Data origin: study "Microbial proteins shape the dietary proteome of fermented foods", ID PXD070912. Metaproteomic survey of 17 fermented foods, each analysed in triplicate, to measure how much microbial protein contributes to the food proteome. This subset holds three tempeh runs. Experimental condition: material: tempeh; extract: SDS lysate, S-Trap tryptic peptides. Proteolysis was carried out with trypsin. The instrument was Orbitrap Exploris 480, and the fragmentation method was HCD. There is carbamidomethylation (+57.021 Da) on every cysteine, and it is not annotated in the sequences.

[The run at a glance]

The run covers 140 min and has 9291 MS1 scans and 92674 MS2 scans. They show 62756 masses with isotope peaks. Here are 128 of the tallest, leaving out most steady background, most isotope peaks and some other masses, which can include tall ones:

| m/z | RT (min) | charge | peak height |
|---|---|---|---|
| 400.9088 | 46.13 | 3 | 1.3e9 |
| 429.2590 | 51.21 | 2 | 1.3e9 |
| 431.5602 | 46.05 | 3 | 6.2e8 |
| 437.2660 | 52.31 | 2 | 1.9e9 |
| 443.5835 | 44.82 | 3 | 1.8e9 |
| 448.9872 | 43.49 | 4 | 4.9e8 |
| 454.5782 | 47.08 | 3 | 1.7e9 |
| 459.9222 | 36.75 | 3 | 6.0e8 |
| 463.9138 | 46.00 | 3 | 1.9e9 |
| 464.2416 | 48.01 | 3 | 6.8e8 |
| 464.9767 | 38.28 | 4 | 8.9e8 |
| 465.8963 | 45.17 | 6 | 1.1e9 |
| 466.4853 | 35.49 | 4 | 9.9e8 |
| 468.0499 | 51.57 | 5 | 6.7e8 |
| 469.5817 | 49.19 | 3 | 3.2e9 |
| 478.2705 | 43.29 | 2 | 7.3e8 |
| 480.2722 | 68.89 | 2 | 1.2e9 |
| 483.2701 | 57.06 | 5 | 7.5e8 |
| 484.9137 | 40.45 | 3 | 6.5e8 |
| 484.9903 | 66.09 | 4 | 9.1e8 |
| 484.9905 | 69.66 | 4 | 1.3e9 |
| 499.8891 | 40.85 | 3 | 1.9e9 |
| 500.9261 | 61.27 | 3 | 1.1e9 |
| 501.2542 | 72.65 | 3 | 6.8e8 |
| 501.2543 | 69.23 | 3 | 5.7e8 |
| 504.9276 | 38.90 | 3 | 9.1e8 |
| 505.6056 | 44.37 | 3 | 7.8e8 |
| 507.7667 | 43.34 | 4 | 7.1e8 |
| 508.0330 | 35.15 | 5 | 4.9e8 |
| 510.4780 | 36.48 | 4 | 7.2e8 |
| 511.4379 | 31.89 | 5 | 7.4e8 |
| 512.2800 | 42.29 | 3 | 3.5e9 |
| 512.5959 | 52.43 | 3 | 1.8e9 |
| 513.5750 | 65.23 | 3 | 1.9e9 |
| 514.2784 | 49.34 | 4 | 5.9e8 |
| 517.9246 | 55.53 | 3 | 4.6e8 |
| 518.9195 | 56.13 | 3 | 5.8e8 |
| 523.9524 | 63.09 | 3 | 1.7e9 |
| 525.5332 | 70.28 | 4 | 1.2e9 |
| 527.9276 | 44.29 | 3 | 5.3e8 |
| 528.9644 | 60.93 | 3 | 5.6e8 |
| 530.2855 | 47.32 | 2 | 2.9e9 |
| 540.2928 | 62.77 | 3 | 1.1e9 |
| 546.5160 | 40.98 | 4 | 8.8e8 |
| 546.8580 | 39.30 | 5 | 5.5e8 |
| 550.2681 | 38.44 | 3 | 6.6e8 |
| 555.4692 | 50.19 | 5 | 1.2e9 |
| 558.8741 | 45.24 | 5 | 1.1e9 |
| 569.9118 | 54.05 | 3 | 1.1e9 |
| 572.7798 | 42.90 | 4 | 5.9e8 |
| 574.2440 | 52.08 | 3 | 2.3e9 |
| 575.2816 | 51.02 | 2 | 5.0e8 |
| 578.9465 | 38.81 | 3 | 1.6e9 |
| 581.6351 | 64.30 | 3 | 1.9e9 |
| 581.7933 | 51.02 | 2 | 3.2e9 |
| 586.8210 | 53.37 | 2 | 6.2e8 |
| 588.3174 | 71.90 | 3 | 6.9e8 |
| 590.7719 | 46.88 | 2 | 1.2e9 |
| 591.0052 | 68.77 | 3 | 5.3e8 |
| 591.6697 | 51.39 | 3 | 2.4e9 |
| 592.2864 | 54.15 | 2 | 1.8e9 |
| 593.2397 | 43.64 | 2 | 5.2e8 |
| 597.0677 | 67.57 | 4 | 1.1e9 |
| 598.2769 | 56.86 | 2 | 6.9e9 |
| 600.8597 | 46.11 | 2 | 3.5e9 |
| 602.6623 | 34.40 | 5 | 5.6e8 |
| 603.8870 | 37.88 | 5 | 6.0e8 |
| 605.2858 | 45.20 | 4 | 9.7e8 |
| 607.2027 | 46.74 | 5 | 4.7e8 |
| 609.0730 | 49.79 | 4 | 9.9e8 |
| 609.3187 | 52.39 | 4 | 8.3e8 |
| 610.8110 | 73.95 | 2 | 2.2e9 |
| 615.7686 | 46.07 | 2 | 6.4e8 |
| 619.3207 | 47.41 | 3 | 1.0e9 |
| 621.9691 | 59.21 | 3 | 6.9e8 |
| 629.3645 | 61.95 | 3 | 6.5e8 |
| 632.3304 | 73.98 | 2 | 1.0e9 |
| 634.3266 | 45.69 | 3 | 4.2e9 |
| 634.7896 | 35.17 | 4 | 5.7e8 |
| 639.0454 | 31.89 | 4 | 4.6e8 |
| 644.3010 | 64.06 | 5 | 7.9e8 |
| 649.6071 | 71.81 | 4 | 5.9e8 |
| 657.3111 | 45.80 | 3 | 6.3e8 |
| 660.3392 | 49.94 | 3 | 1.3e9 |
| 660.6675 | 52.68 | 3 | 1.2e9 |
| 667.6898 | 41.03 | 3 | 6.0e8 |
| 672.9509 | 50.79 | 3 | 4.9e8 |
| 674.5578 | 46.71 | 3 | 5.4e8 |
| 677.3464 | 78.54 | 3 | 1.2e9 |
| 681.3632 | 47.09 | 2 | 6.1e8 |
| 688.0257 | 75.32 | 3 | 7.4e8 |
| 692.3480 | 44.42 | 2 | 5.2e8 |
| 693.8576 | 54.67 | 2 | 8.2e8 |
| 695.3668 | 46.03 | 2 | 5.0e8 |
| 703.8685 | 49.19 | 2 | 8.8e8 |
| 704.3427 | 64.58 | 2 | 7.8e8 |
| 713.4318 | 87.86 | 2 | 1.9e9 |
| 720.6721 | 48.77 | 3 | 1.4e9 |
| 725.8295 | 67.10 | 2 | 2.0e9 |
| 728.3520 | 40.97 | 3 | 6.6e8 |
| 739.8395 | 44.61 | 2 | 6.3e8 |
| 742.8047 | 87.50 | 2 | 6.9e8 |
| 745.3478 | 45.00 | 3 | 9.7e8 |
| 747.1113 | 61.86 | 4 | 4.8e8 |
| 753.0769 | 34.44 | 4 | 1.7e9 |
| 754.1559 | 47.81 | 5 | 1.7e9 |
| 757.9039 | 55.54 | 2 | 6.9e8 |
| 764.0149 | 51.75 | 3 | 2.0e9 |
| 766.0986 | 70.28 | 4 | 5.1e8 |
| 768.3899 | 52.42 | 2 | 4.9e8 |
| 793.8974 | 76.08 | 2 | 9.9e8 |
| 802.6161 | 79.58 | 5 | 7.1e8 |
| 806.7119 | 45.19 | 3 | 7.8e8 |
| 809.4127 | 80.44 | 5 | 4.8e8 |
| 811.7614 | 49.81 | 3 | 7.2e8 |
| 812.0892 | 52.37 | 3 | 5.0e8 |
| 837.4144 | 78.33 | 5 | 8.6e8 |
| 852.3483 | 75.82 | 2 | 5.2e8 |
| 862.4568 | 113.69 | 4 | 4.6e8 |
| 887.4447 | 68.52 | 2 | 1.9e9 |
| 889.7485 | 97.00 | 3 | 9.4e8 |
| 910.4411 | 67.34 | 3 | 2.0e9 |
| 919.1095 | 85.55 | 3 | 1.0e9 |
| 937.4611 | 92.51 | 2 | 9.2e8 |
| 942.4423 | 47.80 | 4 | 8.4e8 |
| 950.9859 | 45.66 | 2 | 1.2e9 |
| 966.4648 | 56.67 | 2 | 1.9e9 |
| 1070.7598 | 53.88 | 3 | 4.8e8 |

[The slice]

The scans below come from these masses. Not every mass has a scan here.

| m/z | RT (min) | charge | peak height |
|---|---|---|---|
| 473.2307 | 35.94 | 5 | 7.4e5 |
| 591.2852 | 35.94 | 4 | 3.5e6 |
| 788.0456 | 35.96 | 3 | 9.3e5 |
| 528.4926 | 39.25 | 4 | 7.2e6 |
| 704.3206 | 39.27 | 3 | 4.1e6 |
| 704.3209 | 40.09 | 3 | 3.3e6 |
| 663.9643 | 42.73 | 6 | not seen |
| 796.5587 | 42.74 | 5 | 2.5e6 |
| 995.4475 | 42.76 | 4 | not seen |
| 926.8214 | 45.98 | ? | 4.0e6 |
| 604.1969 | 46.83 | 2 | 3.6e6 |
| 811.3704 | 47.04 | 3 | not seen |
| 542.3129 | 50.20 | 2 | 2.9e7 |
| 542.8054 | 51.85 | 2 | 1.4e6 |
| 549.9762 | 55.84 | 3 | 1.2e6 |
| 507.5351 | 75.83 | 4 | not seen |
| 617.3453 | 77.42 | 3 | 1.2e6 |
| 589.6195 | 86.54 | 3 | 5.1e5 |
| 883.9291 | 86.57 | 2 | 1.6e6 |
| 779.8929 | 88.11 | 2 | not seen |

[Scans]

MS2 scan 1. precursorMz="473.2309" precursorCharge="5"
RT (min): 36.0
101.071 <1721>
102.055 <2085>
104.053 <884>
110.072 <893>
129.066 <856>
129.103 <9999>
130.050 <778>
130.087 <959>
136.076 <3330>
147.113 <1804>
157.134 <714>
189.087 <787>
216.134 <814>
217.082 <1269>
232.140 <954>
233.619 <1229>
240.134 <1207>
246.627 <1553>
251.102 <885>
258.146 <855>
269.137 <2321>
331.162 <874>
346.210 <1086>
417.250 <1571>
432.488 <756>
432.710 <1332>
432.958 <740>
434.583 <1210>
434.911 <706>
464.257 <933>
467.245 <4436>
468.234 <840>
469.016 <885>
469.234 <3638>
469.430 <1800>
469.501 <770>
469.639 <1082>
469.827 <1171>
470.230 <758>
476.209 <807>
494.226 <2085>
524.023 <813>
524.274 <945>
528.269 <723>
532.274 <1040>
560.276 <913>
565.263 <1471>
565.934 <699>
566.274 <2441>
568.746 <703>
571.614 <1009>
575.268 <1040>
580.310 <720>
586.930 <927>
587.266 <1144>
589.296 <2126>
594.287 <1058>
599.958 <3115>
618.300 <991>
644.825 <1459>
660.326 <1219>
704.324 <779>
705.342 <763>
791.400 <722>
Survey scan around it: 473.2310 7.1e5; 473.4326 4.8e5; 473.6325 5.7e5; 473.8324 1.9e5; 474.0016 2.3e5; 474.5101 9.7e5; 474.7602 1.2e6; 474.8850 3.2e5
Likeliest peptide: SKDYATDTAQKSKDYAGDAAQK (99%)
Peaks accounted for: 129.103 [y_1-18], 136.076 [imm(Y)], 599.958 [y_17^3], 566.274 [y_16^3], 589.296 [y_6], 494.226 [b_4], 147.113 [y_1], 101.071 [imm(Q)], 417.250 [y_4], 565.263 [b_5], 660.326 [y_7], 469.827 [p-17^5], 346.210 [y_3], 532.274 [y_5], 130.087 [y_1-17], 331.162 [b_3], 258.146 [y_2-17], 216.134 [b_2], 791.400 [y_15^2]

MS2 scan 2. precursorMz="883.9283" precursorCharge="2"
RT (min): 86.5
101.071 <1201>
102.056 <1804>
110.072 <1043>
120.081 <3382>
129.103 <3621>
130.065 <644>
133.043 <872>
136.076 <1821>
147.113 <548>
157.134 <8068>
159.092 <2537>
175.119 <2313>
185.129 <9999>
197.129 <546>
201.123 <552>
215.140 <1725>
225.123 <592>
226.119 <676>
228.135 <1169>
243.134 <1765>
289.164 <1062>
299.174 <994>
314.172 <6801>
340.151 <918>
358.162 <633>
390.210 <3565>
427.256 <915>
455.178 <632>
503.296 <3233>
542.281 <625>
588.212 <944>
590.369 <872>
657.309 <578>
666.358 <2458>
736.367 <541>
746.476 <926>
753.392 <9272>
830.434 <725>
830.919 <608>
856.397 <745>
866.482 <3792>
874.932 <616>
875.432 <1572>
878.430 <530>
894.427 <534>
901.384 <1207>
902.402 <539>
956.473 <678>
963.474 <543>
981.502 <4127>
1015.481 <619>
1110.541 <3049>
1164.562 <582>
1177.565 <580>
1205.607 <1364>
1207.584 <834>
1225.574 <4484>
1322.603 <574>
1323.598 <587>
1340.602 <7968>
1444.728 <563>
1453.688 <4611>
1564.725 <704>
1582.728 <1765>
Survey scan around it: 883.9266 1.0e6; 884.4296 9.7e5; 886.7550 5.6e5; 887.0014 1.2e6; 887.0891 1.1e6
Likeliest peptide: ALELDDEDISYLTNR (95%)
Peaks accounted for: 185.129 [b_2], 753.392 [y_6], 157.134 [a_2], 1340.602 [y_11], 314.172 [b_3], 1453.688 [y_12], 1225.574 [y_10], 981.502 [y_8], 866.482 [y_7], 390.210 [y_3], 503.296 [y_4], 1110.541 [y_9], 666.358 [y_5], 175.119 [y_1], 136.076 [imm(Y)], 102.056 [imm(E)], 243.134 [LE internal], 1582.728 [y_13], 215.140 [LT internal], 901.384 [b_8], 289.164 [y_2], 340.151 [ELD-18 internal], 427.256 [b_4], 1564.725 [y_13-18], 358.162 [ELD internal], 542.281 [b_5], 225.123 [LE-18 internal], 657.309 [b_6], 201.123 [IS internal], 197.129 [LT-18 internal], 736.367 [y_6-17]

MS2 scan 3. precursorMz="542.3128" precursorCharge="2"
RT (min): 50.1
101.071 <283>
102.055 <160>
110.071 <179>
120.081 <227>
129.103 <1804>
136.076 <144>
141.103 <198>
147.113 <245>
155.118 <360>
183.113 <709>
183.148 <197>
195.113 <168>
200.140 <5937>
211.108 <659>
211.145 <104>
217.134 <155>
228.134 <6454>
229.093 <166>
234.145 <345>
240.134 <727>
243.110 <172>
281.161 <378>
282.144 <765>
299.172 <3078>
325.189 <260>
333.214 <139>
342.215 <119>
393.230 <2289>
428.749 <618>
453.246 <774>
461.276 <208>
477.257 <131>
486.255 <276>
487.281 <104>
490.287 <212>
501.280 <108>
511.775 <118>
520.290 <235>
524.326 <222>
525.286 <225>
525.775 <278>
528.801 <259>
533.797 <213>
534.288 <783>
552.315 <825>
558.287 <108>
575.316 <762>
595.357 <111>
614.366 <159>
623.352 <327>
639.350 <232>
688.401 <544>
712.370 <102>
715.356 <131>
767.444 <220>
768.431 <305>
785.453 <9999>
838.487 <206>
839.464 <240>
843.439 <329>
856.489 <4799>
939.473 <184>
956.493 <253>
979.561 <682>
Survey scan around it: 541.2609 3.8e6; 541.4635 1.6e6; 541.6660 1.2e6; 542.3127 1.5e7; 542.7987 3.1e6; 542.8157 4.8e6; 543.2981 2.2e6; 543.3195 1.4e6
Likeliest peptide: NLAPLNQVSK (99%)
Peaks accounted for: 785.453 [y_7], 228.134 [b_2], 200.140 [a_2], 856.489 [y_8], 299.172 [b_3], 393.230 [y_7^2], 129.103 [y_1-18], 552.315 [PLNQV internal], 453.246 [PLNQ internal], 282.144 [b_3-17], 575.316 [y_5], 211.108 [b_2-17], 428.749 [y_8^2], 688.401 [y_6], 281.161 [b_3-18], 234.145 [y_2], 623.352 [b_6], 768.431 [y_7-17], 101.071 [imm(Q)], 325.189 [PLN internal], 147.113 [y_1], 839.464 [y_8-17], 639.350 [PLNQVS internal], 767.444 [y_7-18], 533.797 [p-17^2], 461.276 [y_4], 838.487 [y_8-18], 183.148 [PL-28 internal], 243.110 [NQ internal], 333.214 [y_3], 595.357 [a_6], 558.287 [y_5-17], 211.145 [PL internal]

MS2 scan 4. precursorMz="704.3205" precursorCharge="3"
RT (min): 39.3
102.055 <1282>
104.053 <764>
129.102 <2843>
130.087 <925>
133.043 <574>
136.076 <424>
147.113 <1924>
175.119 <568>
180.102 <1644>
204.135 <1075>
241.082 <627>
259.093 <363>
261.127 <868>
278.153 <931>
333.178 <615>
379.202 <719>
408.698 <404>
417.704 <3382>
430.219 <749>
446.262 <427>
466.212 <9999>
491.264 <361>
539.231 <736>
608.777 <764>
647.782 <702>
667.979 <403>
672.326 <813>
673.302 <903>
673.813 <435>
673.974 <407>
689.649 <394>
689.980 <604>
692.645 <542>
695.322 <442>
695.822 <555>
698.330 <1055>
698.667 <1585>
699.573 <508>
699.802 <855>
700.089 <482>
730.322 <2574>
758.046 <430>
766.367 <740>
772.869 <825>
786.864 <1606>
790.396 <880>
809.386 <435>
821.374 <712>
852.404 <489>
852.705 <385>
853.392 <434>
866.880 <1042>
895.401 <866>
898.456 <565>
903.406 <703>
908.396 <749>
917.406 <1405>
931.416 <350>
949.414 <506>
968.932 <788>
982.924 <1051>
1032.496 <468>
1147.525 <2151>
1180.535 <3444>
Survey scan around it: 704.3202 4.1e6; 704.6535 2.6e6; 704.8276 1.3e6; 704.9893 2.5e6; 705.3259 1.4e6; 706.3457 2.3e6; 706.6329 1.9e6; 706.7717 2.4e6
Likeliest peptide: GRGCQTRN(+0.98)GVEENICTMK (98%)
Peaks accounted for: 466.212 [b_8^2], 1180.535 [y_10], 129.102 [y_1-18], 730.322 [b_13^2], 147.113 [y_1], 786.864 [b_14^2], 917.406 [b_16^2], 102.055 [imm(E)], 982.924 [b_17^2], 866.880 [b_15^2], 278.153 [y_2], 130.087 [y_1-17], 673.302 [b_12^2], 261.127 [y_2-17], 895.401 [y_7], 104.053 [imm(M)], 608.777 [b_11^2], 908.396 [b_16-18^2], 539.231 [y_4], 379.202 [y_3], 241.082 [EE-18 internal], 133.043 [imm(C(cam))], 949.414 [y_16^2], 408.698 [b_7^2], 259.093 [EE internal], 931.416 [b_8]

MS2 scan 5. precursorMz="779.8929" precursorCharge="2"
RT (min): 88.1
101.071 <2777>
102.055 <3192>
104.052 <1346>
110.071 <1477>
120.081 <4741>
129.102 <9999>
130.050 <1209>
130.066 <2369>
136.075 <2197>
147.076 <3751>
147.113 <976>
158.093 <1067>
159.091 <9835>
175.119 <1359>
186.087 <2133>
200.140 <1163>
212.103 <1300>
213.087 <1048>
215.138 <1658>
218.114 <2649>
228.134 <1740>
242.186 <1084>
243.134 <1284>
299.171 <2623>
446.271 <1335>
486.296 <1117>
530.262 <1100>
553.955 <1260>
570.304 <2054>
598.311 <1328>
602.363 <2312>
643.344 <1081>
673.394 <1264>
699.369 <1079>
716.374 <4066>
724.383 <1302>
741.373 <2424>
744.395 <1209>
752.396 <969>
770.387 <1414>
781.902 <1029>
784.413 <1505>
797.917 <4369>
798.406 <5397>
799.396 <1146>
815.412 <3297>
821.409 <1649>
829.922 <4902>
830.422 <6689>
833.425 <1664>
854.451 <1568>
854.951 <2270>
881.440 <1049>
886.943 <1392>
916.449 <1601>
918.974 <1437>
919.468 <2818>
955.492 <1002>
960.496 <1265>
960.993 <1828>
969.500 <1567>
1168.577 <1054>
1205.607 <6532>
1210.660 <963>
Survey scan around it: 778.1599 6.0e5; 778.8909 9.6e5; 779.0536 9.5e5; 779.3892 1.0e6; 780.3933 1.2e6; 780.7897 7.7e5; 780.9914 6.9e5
Likeliest peptide: ATGSNVITPGGLAAMAQ (80%)
Peaks accounted for: 147.076 [y_1], 815.412 [y_9], 101.071 [imm(Q)], 218.114 [y_2], 916.449 [y_10], 104.052 [imm(M)], 212.103 [b_3-18], 130.050 [y_1-17], 744.395 [b_8], 530.262 [b_6], 643.344 [b_7], 881.440 [b_10-17], 955.492 [b_11], 1210.660 [b_14]

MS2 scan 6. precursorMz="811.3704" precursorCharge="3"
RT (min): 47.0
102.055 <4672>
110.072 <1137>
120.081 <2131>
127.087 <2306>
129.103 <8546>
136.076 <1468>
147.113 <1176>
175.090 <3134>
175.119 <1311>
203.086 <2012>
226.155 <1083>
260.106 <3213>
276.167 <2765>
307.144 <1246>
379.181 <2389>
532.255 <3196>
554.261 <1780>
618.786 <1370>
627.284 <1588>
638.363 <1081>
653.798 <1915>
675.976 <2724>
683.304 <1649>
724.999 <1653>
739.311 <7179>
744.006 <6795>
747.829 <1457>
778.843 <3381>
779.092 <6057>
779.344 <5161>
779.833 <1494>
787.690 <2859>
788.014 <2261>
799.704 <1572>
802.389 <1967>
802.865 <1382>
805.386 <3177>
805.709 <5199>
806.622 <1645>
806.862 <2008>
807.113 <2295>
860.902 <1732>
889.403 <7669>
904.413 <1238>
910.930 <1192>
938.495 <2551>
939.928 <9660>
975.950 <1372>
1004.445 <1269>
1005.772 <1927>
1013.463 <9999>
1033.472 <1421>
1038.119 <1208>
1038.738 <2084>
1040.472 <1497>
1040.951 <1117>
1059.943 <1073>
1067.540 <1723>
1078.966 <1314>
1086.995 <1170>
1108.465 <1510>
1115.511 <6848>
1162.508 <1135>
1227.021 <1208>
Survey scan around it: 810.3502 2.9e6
Likeliest peptide: AMGFFTGGNKDQTREEEEETR (90%)
Peaks accounted for: 1013.463 [y_17^2], 939.928 [y_16^2], 889.403 [y_15^2], 1115.511 [y_19^2], 744.006 [y_19^3], 102.055 [imm(E)], 260.106 [b_3], 175.090 [a_2], 787.690 [y_20^3], 276.167 [y_2], 120.081 [imm(F)], 203.086 [b_2], 653.798 [y_10^2], 724.999 [y_18^3], 1078.966 [b_19^2], 175.119 [y_1], 1086.995 [y_18^2]

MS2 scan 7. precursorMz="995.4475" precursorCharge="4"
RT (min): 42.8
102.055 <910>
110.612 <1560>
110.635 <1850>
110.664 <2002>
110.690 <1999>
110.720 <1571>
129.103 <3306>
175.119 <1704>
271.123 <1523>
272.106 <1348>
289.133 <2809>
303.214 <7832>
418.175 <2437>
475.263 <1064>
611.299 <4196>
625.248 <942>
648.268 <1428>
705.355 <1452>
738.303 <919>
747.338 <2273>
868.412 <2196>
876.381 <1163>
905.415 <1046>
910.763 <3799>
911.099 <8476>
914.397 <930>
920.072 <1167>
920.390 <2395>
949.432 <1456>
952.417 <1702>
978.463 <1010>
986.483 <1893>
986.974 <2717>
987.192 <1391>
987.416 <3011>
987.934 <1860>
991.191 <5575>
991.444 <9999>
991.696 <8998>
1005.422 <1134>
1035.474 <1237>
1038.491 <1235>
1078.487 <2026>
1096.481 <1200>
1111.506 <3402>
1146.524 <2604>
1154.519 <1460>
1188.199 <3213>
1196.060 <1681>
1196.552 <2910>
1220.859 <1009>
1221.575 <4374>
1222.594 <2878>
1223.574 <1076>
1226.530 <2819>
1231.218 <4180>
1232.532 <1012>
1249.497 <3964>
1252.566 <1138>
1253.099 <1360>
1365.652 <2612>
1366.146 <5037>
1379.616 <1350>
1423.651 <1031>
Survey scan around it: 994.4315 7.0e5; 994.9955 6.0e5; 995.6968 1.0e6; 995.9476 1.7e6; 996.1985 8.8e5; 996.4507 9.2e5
Likeliest peptide: CKETEVEEEDPELVTCKHQCQQPQQYTEGDKR (99%)
Peaks accounted for: 991.444 [p-17^4+i], 991.696 [p-17^4+2i], 911.099 [y_22^3+i], 303.214 [y_2], 991.191 [p-17^4], 1366.146 [y_22^2+i], 1221.575 [y_10], 611.299 [y_10^2], 1249.497 [b_10], 910.763 [y_22^3], 987.416 [b_8-18], 1196.552 [y_19^2+i], 289.133 [b_2], 1365.652 [y_22^2], 1146.524 [y_18^2], 418.175 [b_3], 747.338 [b_6], 868.412 [y_7], 175.119 [y_1], 952.417 [b_23^3], 1196.060 [y_19^2], 271.123 [b_2-18], 705.355 [y_6], 648.268 [b_5], 1379.616 [b_22^2], 272.106 [b_2-17], 920.072 [b_22^3], 876.381 [b_7], 1005.422 [b_8], 475.263 [y_4], 978.463 [y_8-18], 625.248 [b_10^2], 738.303 [b_12^2], 102.055 [imm(E)]

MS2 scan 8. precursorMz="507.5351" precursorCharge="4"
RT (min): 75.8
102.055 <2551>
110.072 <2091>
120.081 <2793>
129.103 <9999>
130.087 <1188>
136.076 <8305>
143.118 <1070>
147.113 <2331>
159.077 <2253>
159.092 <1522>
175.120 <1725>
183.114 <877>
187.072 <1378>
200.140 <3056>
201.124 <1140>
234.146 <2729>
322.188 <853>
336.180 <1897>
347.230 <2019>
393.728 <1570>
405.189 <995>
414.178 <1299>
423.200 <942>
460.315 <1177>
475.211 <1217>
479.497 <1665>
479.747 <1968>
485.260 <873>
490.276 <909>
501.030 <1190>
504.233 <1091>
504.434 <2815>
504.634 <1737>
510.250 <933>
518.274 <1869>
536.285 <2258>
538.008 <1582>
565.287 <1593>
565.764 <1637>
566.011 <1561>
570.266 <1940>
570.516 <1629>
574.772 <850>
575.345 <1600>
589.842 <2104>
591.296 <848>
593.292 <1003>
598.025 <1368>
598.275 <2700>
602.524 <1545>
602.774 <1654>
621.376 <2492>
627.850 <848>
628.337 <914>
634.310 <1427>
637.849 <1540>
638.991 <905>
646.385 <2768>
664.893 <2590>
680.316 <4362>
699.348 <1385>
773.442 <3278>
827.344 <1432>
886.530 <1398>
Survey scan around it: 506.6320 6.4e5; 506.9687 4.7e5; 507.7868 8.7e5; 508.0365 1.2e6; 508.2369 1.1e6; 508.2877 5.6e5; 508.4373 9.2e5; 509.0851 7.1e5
Likeliest peptide: EVHGLYSGGIKLPTDIISK (99%)
Peaks accounted for: 129.103 [y_1-18], 136.076 [imm(Y)], 773.442 [y_7], 234.146 [y_2], 664.893 [y_13^2], 102.055 [a_1], 621.376 [y_12^2], 147.113 [y_1], 536.285 [b_5], 110.072 [imm(H)], 347.230 [y_3], 518.274 [b_5-18], 575.345 [y_5], 886.530 [y_8], 699.348 [b_6], 130.087 [y_1-17], 460.315 [y_4], 201.124 [a_2], 405.189 [b_4-18], 423.200 [b_4], 627.850 [b_12^2]

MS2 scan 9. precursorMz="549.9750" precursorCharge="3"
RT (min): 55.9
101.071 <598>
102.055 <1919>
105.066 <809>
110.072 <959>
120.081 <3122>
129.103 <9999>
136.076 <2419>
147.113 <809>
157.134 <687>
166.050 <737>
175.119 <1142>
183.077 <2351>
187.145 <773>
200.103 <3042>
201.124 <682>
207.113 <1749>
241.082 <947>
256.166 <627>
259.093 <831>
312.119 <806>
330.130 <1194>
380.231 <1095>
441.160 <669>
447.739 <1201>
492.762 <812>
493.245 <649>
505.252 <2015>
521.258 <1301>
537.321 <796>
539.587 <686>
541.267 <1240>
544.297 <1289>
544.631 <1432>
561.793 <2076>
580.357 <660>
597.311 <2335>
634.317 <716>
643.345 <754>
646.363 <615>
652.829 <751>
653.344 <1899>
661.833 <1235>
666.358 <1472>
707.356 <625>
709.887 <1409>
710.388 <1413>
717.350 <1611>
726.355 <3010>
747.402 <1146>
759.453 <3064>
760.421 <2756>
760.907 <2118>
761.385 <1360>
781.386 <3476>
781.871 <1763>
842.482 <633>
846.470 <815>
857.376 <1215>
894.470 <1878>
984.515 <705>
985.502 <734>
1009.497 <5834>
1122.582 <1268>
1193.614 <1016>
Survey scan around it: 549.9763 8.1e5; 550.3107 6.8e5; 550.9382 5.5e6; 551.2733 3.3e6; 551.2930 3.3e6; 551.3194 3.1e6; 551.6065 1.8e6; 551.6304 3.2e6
Likeliest peptide: QGVKLLDLDKEFSR (98%)
Peaks accounted for: 1009.497 [y_8], 781.386 [y_6], 120.081 [imm(F)], 561.793 [y_9^2], 505.252 [y_8^2], 102.055 [imm(E)], 894.470 [y_7], 666.358 [y_5], 544.631 [p-17^3+i], 544.297 [p-17^3], 1122.582 [y_9], 447.739 [y_7^2], 175.119 [y_1], 101.071 [a_1]

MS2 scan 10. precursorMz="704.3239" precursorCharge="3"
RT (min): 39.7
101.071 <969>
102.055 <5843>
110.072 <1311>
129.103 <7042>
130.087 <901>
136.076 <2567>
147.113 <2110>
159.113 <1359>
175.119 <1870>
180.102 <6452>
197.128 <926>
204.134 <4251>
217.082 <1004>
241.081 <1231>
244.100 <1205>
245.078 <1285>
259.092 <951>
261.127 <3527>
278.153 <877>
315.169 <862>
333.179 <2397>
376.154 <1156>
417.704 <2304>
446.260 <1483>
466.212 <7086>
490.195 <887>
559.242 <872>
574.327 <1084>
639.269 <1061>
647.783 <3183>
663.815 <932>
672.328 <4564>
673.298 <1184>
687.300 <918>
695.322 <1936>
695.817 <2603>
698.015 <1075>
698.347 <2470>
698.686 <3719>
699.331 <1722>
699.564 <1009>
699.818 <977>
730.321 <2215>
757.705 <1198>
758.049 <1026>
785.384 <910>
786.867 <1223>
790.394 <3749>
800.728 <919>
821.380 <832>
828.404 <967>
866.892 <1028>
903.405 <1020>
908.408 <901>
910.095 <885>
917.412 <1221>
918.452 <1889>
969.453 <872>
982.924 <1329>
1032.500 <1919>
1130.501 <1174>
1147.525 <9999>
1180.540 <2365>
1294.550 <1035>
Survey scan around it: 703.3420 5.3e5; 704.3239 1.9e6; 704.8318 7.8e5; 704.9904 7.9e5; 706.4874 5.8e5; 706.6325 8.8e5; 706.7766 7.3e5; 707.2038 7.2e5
Same precursor as scan 4 and at about the same time. Recurring here: that scan's b_13^2, b_14^2, b_15^2, b_16^2, b_17^2, y_1, y_2 and y_10.
Likeliest peptide: GRGCQTRN(+0.98)GVEENICTMK (90%)
Peaks accounted for: 466.212 [b_8^2], 129.103 [y_1-18], 102.055 [imm(E)], 261.127 [y_2-17], 1180.540 [y_10], 730.321 [b_13^2], 147.113 [y_1], 982.924 [b_17^2], 786.867 [b_14^2], 917.412 [b_16^2], 673.298 [b_12^2], 866.892 [b_15^2], 101.071 [imm(Q)], 130.087 [y_1-17], 908.408 [b_16-18^2], 278.153 [y_2], 559.242 [b_5]

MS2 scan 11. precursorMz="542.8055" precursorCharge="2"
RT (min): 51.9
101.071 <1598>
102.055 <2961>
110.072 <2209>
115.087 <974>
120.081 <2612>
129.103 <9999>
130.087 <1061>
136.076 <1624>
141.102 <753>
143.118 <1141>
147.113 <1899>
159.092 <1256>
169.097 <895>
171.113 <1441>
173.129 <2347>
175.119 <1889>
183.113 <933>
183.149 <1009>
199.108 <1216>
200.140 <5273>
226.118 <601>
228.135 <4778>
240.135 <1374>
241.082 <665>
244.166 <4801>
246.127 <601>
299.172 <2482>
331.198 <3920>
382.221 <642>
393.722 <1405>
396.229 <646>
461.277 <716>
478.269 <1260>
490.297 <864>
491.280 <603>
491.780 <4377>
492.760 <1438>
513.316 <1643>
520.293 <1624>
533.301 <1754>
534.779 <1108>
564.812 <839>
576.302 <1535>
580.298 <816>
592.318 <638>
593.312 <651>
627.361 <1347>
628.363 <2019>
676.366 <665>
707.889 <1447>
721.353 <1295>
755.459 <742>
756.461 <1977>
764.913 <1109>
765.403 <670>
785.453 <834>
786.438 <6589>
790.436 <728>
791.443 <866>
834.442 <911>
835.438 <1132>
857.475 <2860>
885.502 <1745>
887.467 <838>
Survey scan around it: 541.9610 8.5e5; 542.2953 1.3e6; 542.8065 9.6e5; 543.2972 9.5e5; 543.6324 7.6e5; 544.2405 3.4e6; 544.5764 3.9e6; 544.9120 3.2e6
Relative to scan 3, this peptide measures about 0.99 Da heavier. Shared peaks include that scan's b_2, b_3, y_1 and y_4. Moved by the same mass, divided by the ion's charge: that scan's y_5 to 576.302, y_7 to 786.438, y_7^2 to 393.722, y_8 to 857.475.
Likeliest peptide: NLAPLN(+0.98)QVSK (95%)
Peaks accounted for: 129.103 [y_1-18], 786.438 [y_7], 200.140 [a_2], 228.135 [b_2], 857.475 [y_8], 299.172 [b_3], 147.113 [y_1], 101.071 [imm(Q)], 576.302 [y_5], 393.722 [y_7^2], 130.087 [y_1-17], 834.442 [b_8-17], 461.277 [y_4], 396.229 [b_4]

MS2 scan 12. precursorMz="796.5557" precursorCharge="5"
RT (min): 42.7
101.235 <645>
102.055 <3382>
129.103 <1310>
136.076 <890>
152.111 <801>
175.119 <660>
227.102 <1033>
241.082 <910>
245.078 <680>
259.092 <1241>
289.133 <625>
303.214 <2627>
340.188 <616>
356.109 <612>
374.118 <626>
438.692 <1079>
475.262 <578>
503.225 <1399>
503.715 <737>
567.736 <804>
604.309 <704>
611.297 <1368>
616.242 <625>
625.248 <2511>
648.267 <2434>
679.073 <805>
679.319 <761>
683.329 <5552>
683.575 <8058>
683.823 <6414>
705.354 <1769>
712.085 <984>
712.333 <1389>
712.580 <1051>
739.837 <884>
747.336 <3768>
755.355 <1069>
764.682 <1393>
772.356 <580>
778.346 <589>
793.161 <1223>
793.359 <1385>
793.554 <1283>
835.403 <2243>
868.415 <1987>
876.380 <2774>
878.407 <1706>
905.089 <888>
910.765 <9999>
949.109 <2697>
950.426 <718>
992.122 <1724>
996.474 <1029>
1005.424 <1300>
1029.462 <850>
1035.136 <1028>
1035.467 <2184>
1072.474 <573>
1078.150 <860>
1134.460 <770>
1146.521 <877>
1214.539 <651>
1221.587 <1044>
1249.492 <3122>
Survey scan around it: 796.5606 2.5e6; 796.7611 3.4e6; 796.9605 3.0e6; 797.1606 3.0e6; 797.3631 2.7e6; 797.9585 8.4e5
Same neutral mass as scan 7, in a different charge state and at about the same time. Recurring here: that scan's y_2, y_4, y_6, y_7, y_10, y_10^2, y_18^2 and y_22^3.
Likeliest peptide: CKETEVEEEDPELVTCKHQCQQPQQYTEGDKR (99%)
Peaks accounted for: 910.765 [y_22^3], 747.336 [b_6], 102.055 [imm(E)], 1249.492 [b_10], 876.380 [b_7], 949.109 [y_23^3], 303.214 [y_2], 625.248 [b_10^2], 648.267 [b_5], 835.403 [y_20^3], 1035.467 [y_25^3+i], 868.415 [y_7], 705.354 [y_6], 992.122 [y_24^3], 878.407 [y_21^3], 764.682 [y_18^3], 793.359 [p-17^5+i], 611.297 [y_10^2], 1005.424 [b_8], 793.554 [p-17^5+2i], 259.092 [EE internal], 793.161 [p-17^5], 438.692 [b_7^2], 1221.587 [y_10], 227.102 [PE internal], 996.474 [y_8], 1035.136 [y_25^3], 241.082 [EE-18 internal], 136.076 [imm(Y)], 1146.521 [y_18^2], 1078.150 [y_26^3], 567.736 [b_9^2], 152.111 [y_2^2], 1134.460 [b_9], 604.309 [y_5], 245.078 [ED internal], 175.119 [y_1], 374.118 [EED internal], 616.242 [b_10-18^2], 289.133 [b_2], 340.188 [PEL internal], 356.109 [EED-18 internal], 475.262 [y_4]

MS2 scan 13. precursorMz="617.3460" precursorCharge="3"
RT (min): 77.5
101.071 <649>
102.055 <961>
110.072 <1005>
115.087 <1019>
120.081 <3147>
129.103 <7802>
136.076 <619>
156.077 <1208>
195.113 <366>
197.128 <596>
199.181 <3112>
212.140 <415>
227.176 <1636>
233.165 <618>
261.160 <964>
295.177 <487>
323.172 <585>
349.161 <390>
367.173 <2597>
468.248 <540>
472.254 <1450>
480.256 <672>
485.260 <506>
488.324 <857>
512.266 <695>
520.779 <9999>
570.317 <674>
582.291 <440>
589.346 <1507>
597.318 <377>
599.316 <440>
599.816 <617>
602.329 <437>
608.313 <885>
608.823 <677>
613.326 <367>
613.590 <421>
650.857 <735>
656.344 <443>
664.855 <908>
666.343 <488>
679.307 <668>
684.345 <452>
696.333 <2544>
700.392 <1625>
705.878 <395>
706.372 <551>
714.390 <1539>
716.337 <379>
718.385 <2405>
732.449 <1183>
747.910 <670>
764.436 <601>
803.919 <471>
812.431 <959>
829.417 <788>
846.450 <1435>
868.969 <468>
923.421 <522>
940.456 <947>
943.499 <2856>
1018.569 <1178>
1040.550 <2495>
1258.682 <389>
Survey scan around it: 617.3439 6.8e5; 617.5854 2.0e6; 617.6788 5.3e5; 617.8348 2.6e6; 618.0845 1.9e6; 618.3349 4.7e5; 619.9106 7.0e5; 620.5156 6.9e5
Likeliest peptide: ILEFNSKPNTLLLPNH (90%)
Peaks accounted for: 120.081 [imm(F)], 199.181 [a_2], 367.173 [y_3], 227.176 [b_2], 156.077 [y_1], 1018.569 [y_9], 110.072 [imm(H)], 102.055 [imm(E)], 812.431 [y_14^2], 480.256 [y_4], 747.910 [y_13^2], 803.919 [y_14-17^2], 868.969 [y_15^2], 599.316 [b_5-18], 349.161 [y_3-18]

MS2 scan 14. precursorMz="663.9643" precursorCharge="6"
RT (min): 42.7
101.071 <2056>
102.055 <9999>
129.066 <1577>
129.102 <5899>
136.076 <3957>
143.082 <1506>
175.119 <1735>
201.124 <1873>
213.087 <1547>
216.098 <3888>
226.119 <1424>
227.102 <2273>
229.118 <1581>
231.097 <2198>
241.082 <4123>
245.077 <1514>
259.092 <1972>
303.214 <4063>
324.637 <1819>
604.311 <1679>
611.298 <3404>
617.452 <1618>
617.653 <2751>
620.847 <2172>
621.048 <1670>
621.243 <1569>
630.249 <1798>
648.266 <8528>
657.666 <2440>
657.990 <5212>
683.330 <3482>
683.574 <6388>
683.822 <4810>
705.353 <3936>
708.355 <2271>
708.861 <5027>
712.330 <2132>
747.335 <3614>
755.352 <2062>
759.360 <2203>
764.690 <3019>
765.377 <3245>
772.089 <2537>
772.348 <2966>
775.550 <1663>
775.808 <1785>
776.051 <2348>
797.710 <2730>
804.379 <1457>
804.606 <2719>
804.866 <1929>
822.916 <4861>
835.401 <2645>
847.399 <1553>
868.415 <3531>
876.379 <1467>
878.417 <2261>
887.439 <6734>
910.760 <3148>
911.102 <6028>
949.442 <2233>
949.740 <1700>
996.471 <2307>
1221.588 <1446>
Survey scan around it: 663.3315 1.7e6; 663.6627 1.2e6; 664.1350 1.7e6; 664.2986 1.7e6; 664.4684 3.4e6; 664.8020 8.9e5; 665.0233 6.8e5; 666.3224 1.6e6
Same neutral mass as scan 12, in a different charge state and at about the same time. Shared peaks include that scan's y_6, y_7, y_8, y_10, y_10^2, y_20^3, y_21^3 and y_22^3.
Likeliest peptide: CKETEVEEEDPELVTCKHQCQQPQQYTEGDKR (90%)
Peaks accounted for: 102.055 [imm(E)], 648.266 [b_5], 911.102 [y_22^3+i], 303.214 [y_2], 136.076 [imm(Y)], 705.353 [y_6], 747.335 [b_6], 868.415 [y_7], 611.298 [y_10^2], 910.760 [y_22^3], 797.710 [y_19^3], 835.401 [y_20^3], 996.471 [y_8], 878.417 [y_21^3], 101.071 [imm(Q)], 324.637 [b_5^2], 175.119 [y_1], 604.311 [y_5], 876.379 [b_7], 1221.588 [y_10]

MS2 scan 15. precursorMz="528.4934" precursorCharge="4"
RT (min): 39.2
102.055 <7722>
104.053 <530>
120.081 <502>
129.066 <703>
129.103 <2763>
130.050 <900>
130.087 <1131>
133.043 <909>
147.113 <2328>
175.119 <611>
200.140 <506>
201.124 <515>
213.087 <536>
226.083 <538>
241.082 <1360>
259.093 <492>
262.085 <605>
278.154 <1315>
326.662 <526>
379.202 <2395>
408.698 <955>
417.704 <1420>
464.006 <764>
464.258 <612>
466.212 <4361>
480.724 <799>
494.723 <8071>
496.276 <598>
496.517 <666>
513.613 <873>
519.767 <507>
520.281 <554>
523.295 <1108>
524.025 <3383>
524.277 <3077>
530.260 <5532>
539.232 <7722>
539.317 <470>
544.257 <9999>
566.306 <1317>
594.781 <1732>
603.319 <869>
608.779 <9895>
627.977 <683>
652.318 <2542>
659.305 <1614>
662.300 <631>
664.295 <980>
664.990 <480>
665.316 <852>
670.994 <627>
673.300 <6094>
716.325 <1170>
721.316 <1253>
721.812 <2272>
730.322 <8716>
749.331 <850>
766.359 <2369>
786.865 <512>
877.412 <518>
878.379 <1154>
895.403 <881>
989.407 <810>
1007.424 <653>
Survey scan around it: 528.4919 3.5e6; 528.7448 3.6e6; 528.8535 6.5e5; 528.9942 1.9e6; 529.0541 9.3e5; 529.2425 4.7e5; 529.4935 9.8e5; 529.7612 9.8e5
Same neutral mass as scan 4, in a different charge state and at about the same time. Recurring here: scan 4's b_12^2, b_13^2, b_14^2, y_1, y_2, y_3, y_4 and y_7.
Likeliest peptide: GRGCQTRN(+0.98)GVEENICTMK (95%)
Peaks accounted for: 544.257 [b_10^2], 608.779 [b_11^2], 730.322 [b_13^2], 494.723 [b_9^2], 102.055 [imm(E)], 539.232 [y_4], 673.300 [b_12^2], 466.212 [b_8^2], 129.103 [y_1-18], 652.318 [y_5], 379.202 [y_3], 766.359 [y_6], 147.113 [y_1], 721.812 [b_13-17^2], 241.082 [EE-18 internal], 278.154 [y_2], 721.316 [b_13-18^2], 878.379 [y_7-17], 130.087 [y_1-17], 664.295 [b_12-18^2], 408.698 [b_7^2], 133.043 [imm(C(cam))], 895.403 [y_7], 749.331 [y_6-17], 1007.424 [y_8-17], 262.085 [CT internal], 104.053 [imm(M)], 326.662 [y_5^2], 786.865 [b_14^2], 259.093 [EE internal]

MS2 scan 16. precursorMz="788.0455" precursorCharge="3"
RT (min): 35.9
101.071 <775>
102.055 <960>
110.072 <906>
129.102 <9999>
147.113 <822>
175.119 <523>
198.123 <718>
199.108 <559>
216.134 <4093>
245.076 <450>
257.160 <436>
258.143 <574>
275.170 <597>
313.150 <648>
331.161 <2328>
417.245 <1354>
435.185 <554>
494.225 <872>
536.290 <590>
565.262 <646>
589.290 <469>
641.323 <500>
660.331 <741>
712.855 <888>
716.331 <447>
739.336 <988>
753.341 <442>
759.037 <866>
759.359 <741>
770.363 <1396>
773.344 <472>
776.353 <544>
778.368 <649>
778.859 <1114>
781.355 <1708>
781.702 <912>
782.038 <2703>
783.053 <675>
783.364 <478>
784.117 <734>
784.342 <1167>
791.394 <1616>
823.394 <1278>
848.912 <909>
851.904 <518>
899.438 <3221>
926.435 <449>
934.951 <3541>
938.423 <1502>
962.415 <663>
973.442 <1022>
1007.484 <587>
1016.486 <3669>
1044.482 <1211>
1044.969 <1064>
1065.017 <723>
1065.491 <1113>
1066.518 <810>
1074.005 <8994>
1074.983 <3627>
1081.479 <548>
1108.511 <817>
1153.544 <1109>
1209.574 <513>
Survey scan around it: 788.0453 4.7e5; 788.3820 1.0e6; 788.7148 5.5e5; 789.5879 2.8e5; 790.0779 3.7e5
The same neutral mass as scan 1, at another charge and at about the same time. The peaks in common include scan 1's b_3, b_4, b_5, y_1, y_4, y_6, y_7 and y_15^2.
Likeliest peptide: SKDYATDTAQKSKDYAGDAAQK (99%)
Peaks accounted for: 129.102 [y_1-18], 1074.005 [y_20^2], 216.134 [b_2], 1016.486 [y_19^2], 934.951 [y_18^2], 899.438 [y_17^2], 782.038 [p-18^3], 331.161 [b_3], 791.394 [y_15^2], 938.423 [y_9], 770.363 [b_14^2], 417.245 [y_4], 823.394 [y_8], 1044.482 [b_20^2], 1065.491 [y_20-17^2], 1153.544 [y_11], 973.442 [b_18^2], 848.912 [y_16^2], 712.855 [b_13^2], 494.225 [b_4], 759.037 [y_21^3], 147.113 [y_1], 1108.511 [b_21^2], 1066.518 [y_10], 101.071 [imm(Q)], 660.331 [y_7], 198.123 [b_2-18], 313.150 [b_3-18], 565.262 [b_5], 275.170 [y_2], 1007.484 [y_19-18^2], 258.143 [y_2-17], 199.108 [b_2-17], 1081.479 [b_10], 851.904 [b_15^2], 1209.574 [b_11], 641.323 [y_12^2], 589.290 [y_6], 926.435 [y_18-17^2], 716.331 [y_20^3], 257.160 [y_2-18]

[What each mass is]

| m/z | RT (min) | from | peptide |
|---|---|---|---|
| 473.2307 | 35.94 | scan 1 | SKDYATDTAQKSKDYAGDAAQK |
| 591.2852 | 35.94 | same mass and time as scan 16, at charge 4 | SKDYATDTAQKSKDYAGDAAQK |
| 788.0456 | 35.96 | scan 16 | SKDYATDTAQKSKDYAGDAAQK |
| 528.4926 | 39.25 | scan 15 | GRGCQTRN(+0.98)GVEENICTMK |
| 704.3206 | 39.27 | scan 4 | GRGCQTRN(+0.98)GVEENICTMK |
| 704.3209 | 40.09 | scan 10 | GRGCQTRN(+0.98)GVEENICTMK |
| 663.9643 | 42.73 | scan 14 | CKETEVEEEDPELVTCKHQCQQPQQYTEGDKR |
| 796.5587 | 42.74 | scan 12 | CKETEVEEEDPELVTCKHQCQQPQQYTEGDKR |
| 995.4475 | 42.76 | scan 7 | CKETEVEEEDPELVTCKHQCQQPQQYTEGDKR |
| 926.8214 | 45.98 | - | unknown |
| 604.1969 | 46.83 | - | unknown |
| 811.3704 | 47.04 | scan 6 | AMGFFTGGNKDQTREEEEETR |
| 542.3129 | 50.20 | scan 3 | NLAPLNQVSK |
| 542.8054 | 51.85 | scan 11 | NLAPLN(+0.98)QVSK |
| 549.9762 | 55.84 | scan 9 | QGVKLLDLDKEFSR |
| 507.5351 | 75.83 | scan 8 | EVHGLYSGGIKLPTDIISK |
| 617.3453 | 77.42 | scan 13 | ILEFNSKPNTLLLPNH |
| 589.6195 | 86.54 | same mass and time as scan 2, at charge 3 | ALELDDEDISYLTNR |
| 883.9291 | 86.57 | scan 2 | ALELDDEDISYLTNR |
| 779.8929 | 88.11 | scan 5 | ATGSNVITPGGLAAMAQ (uncertain) |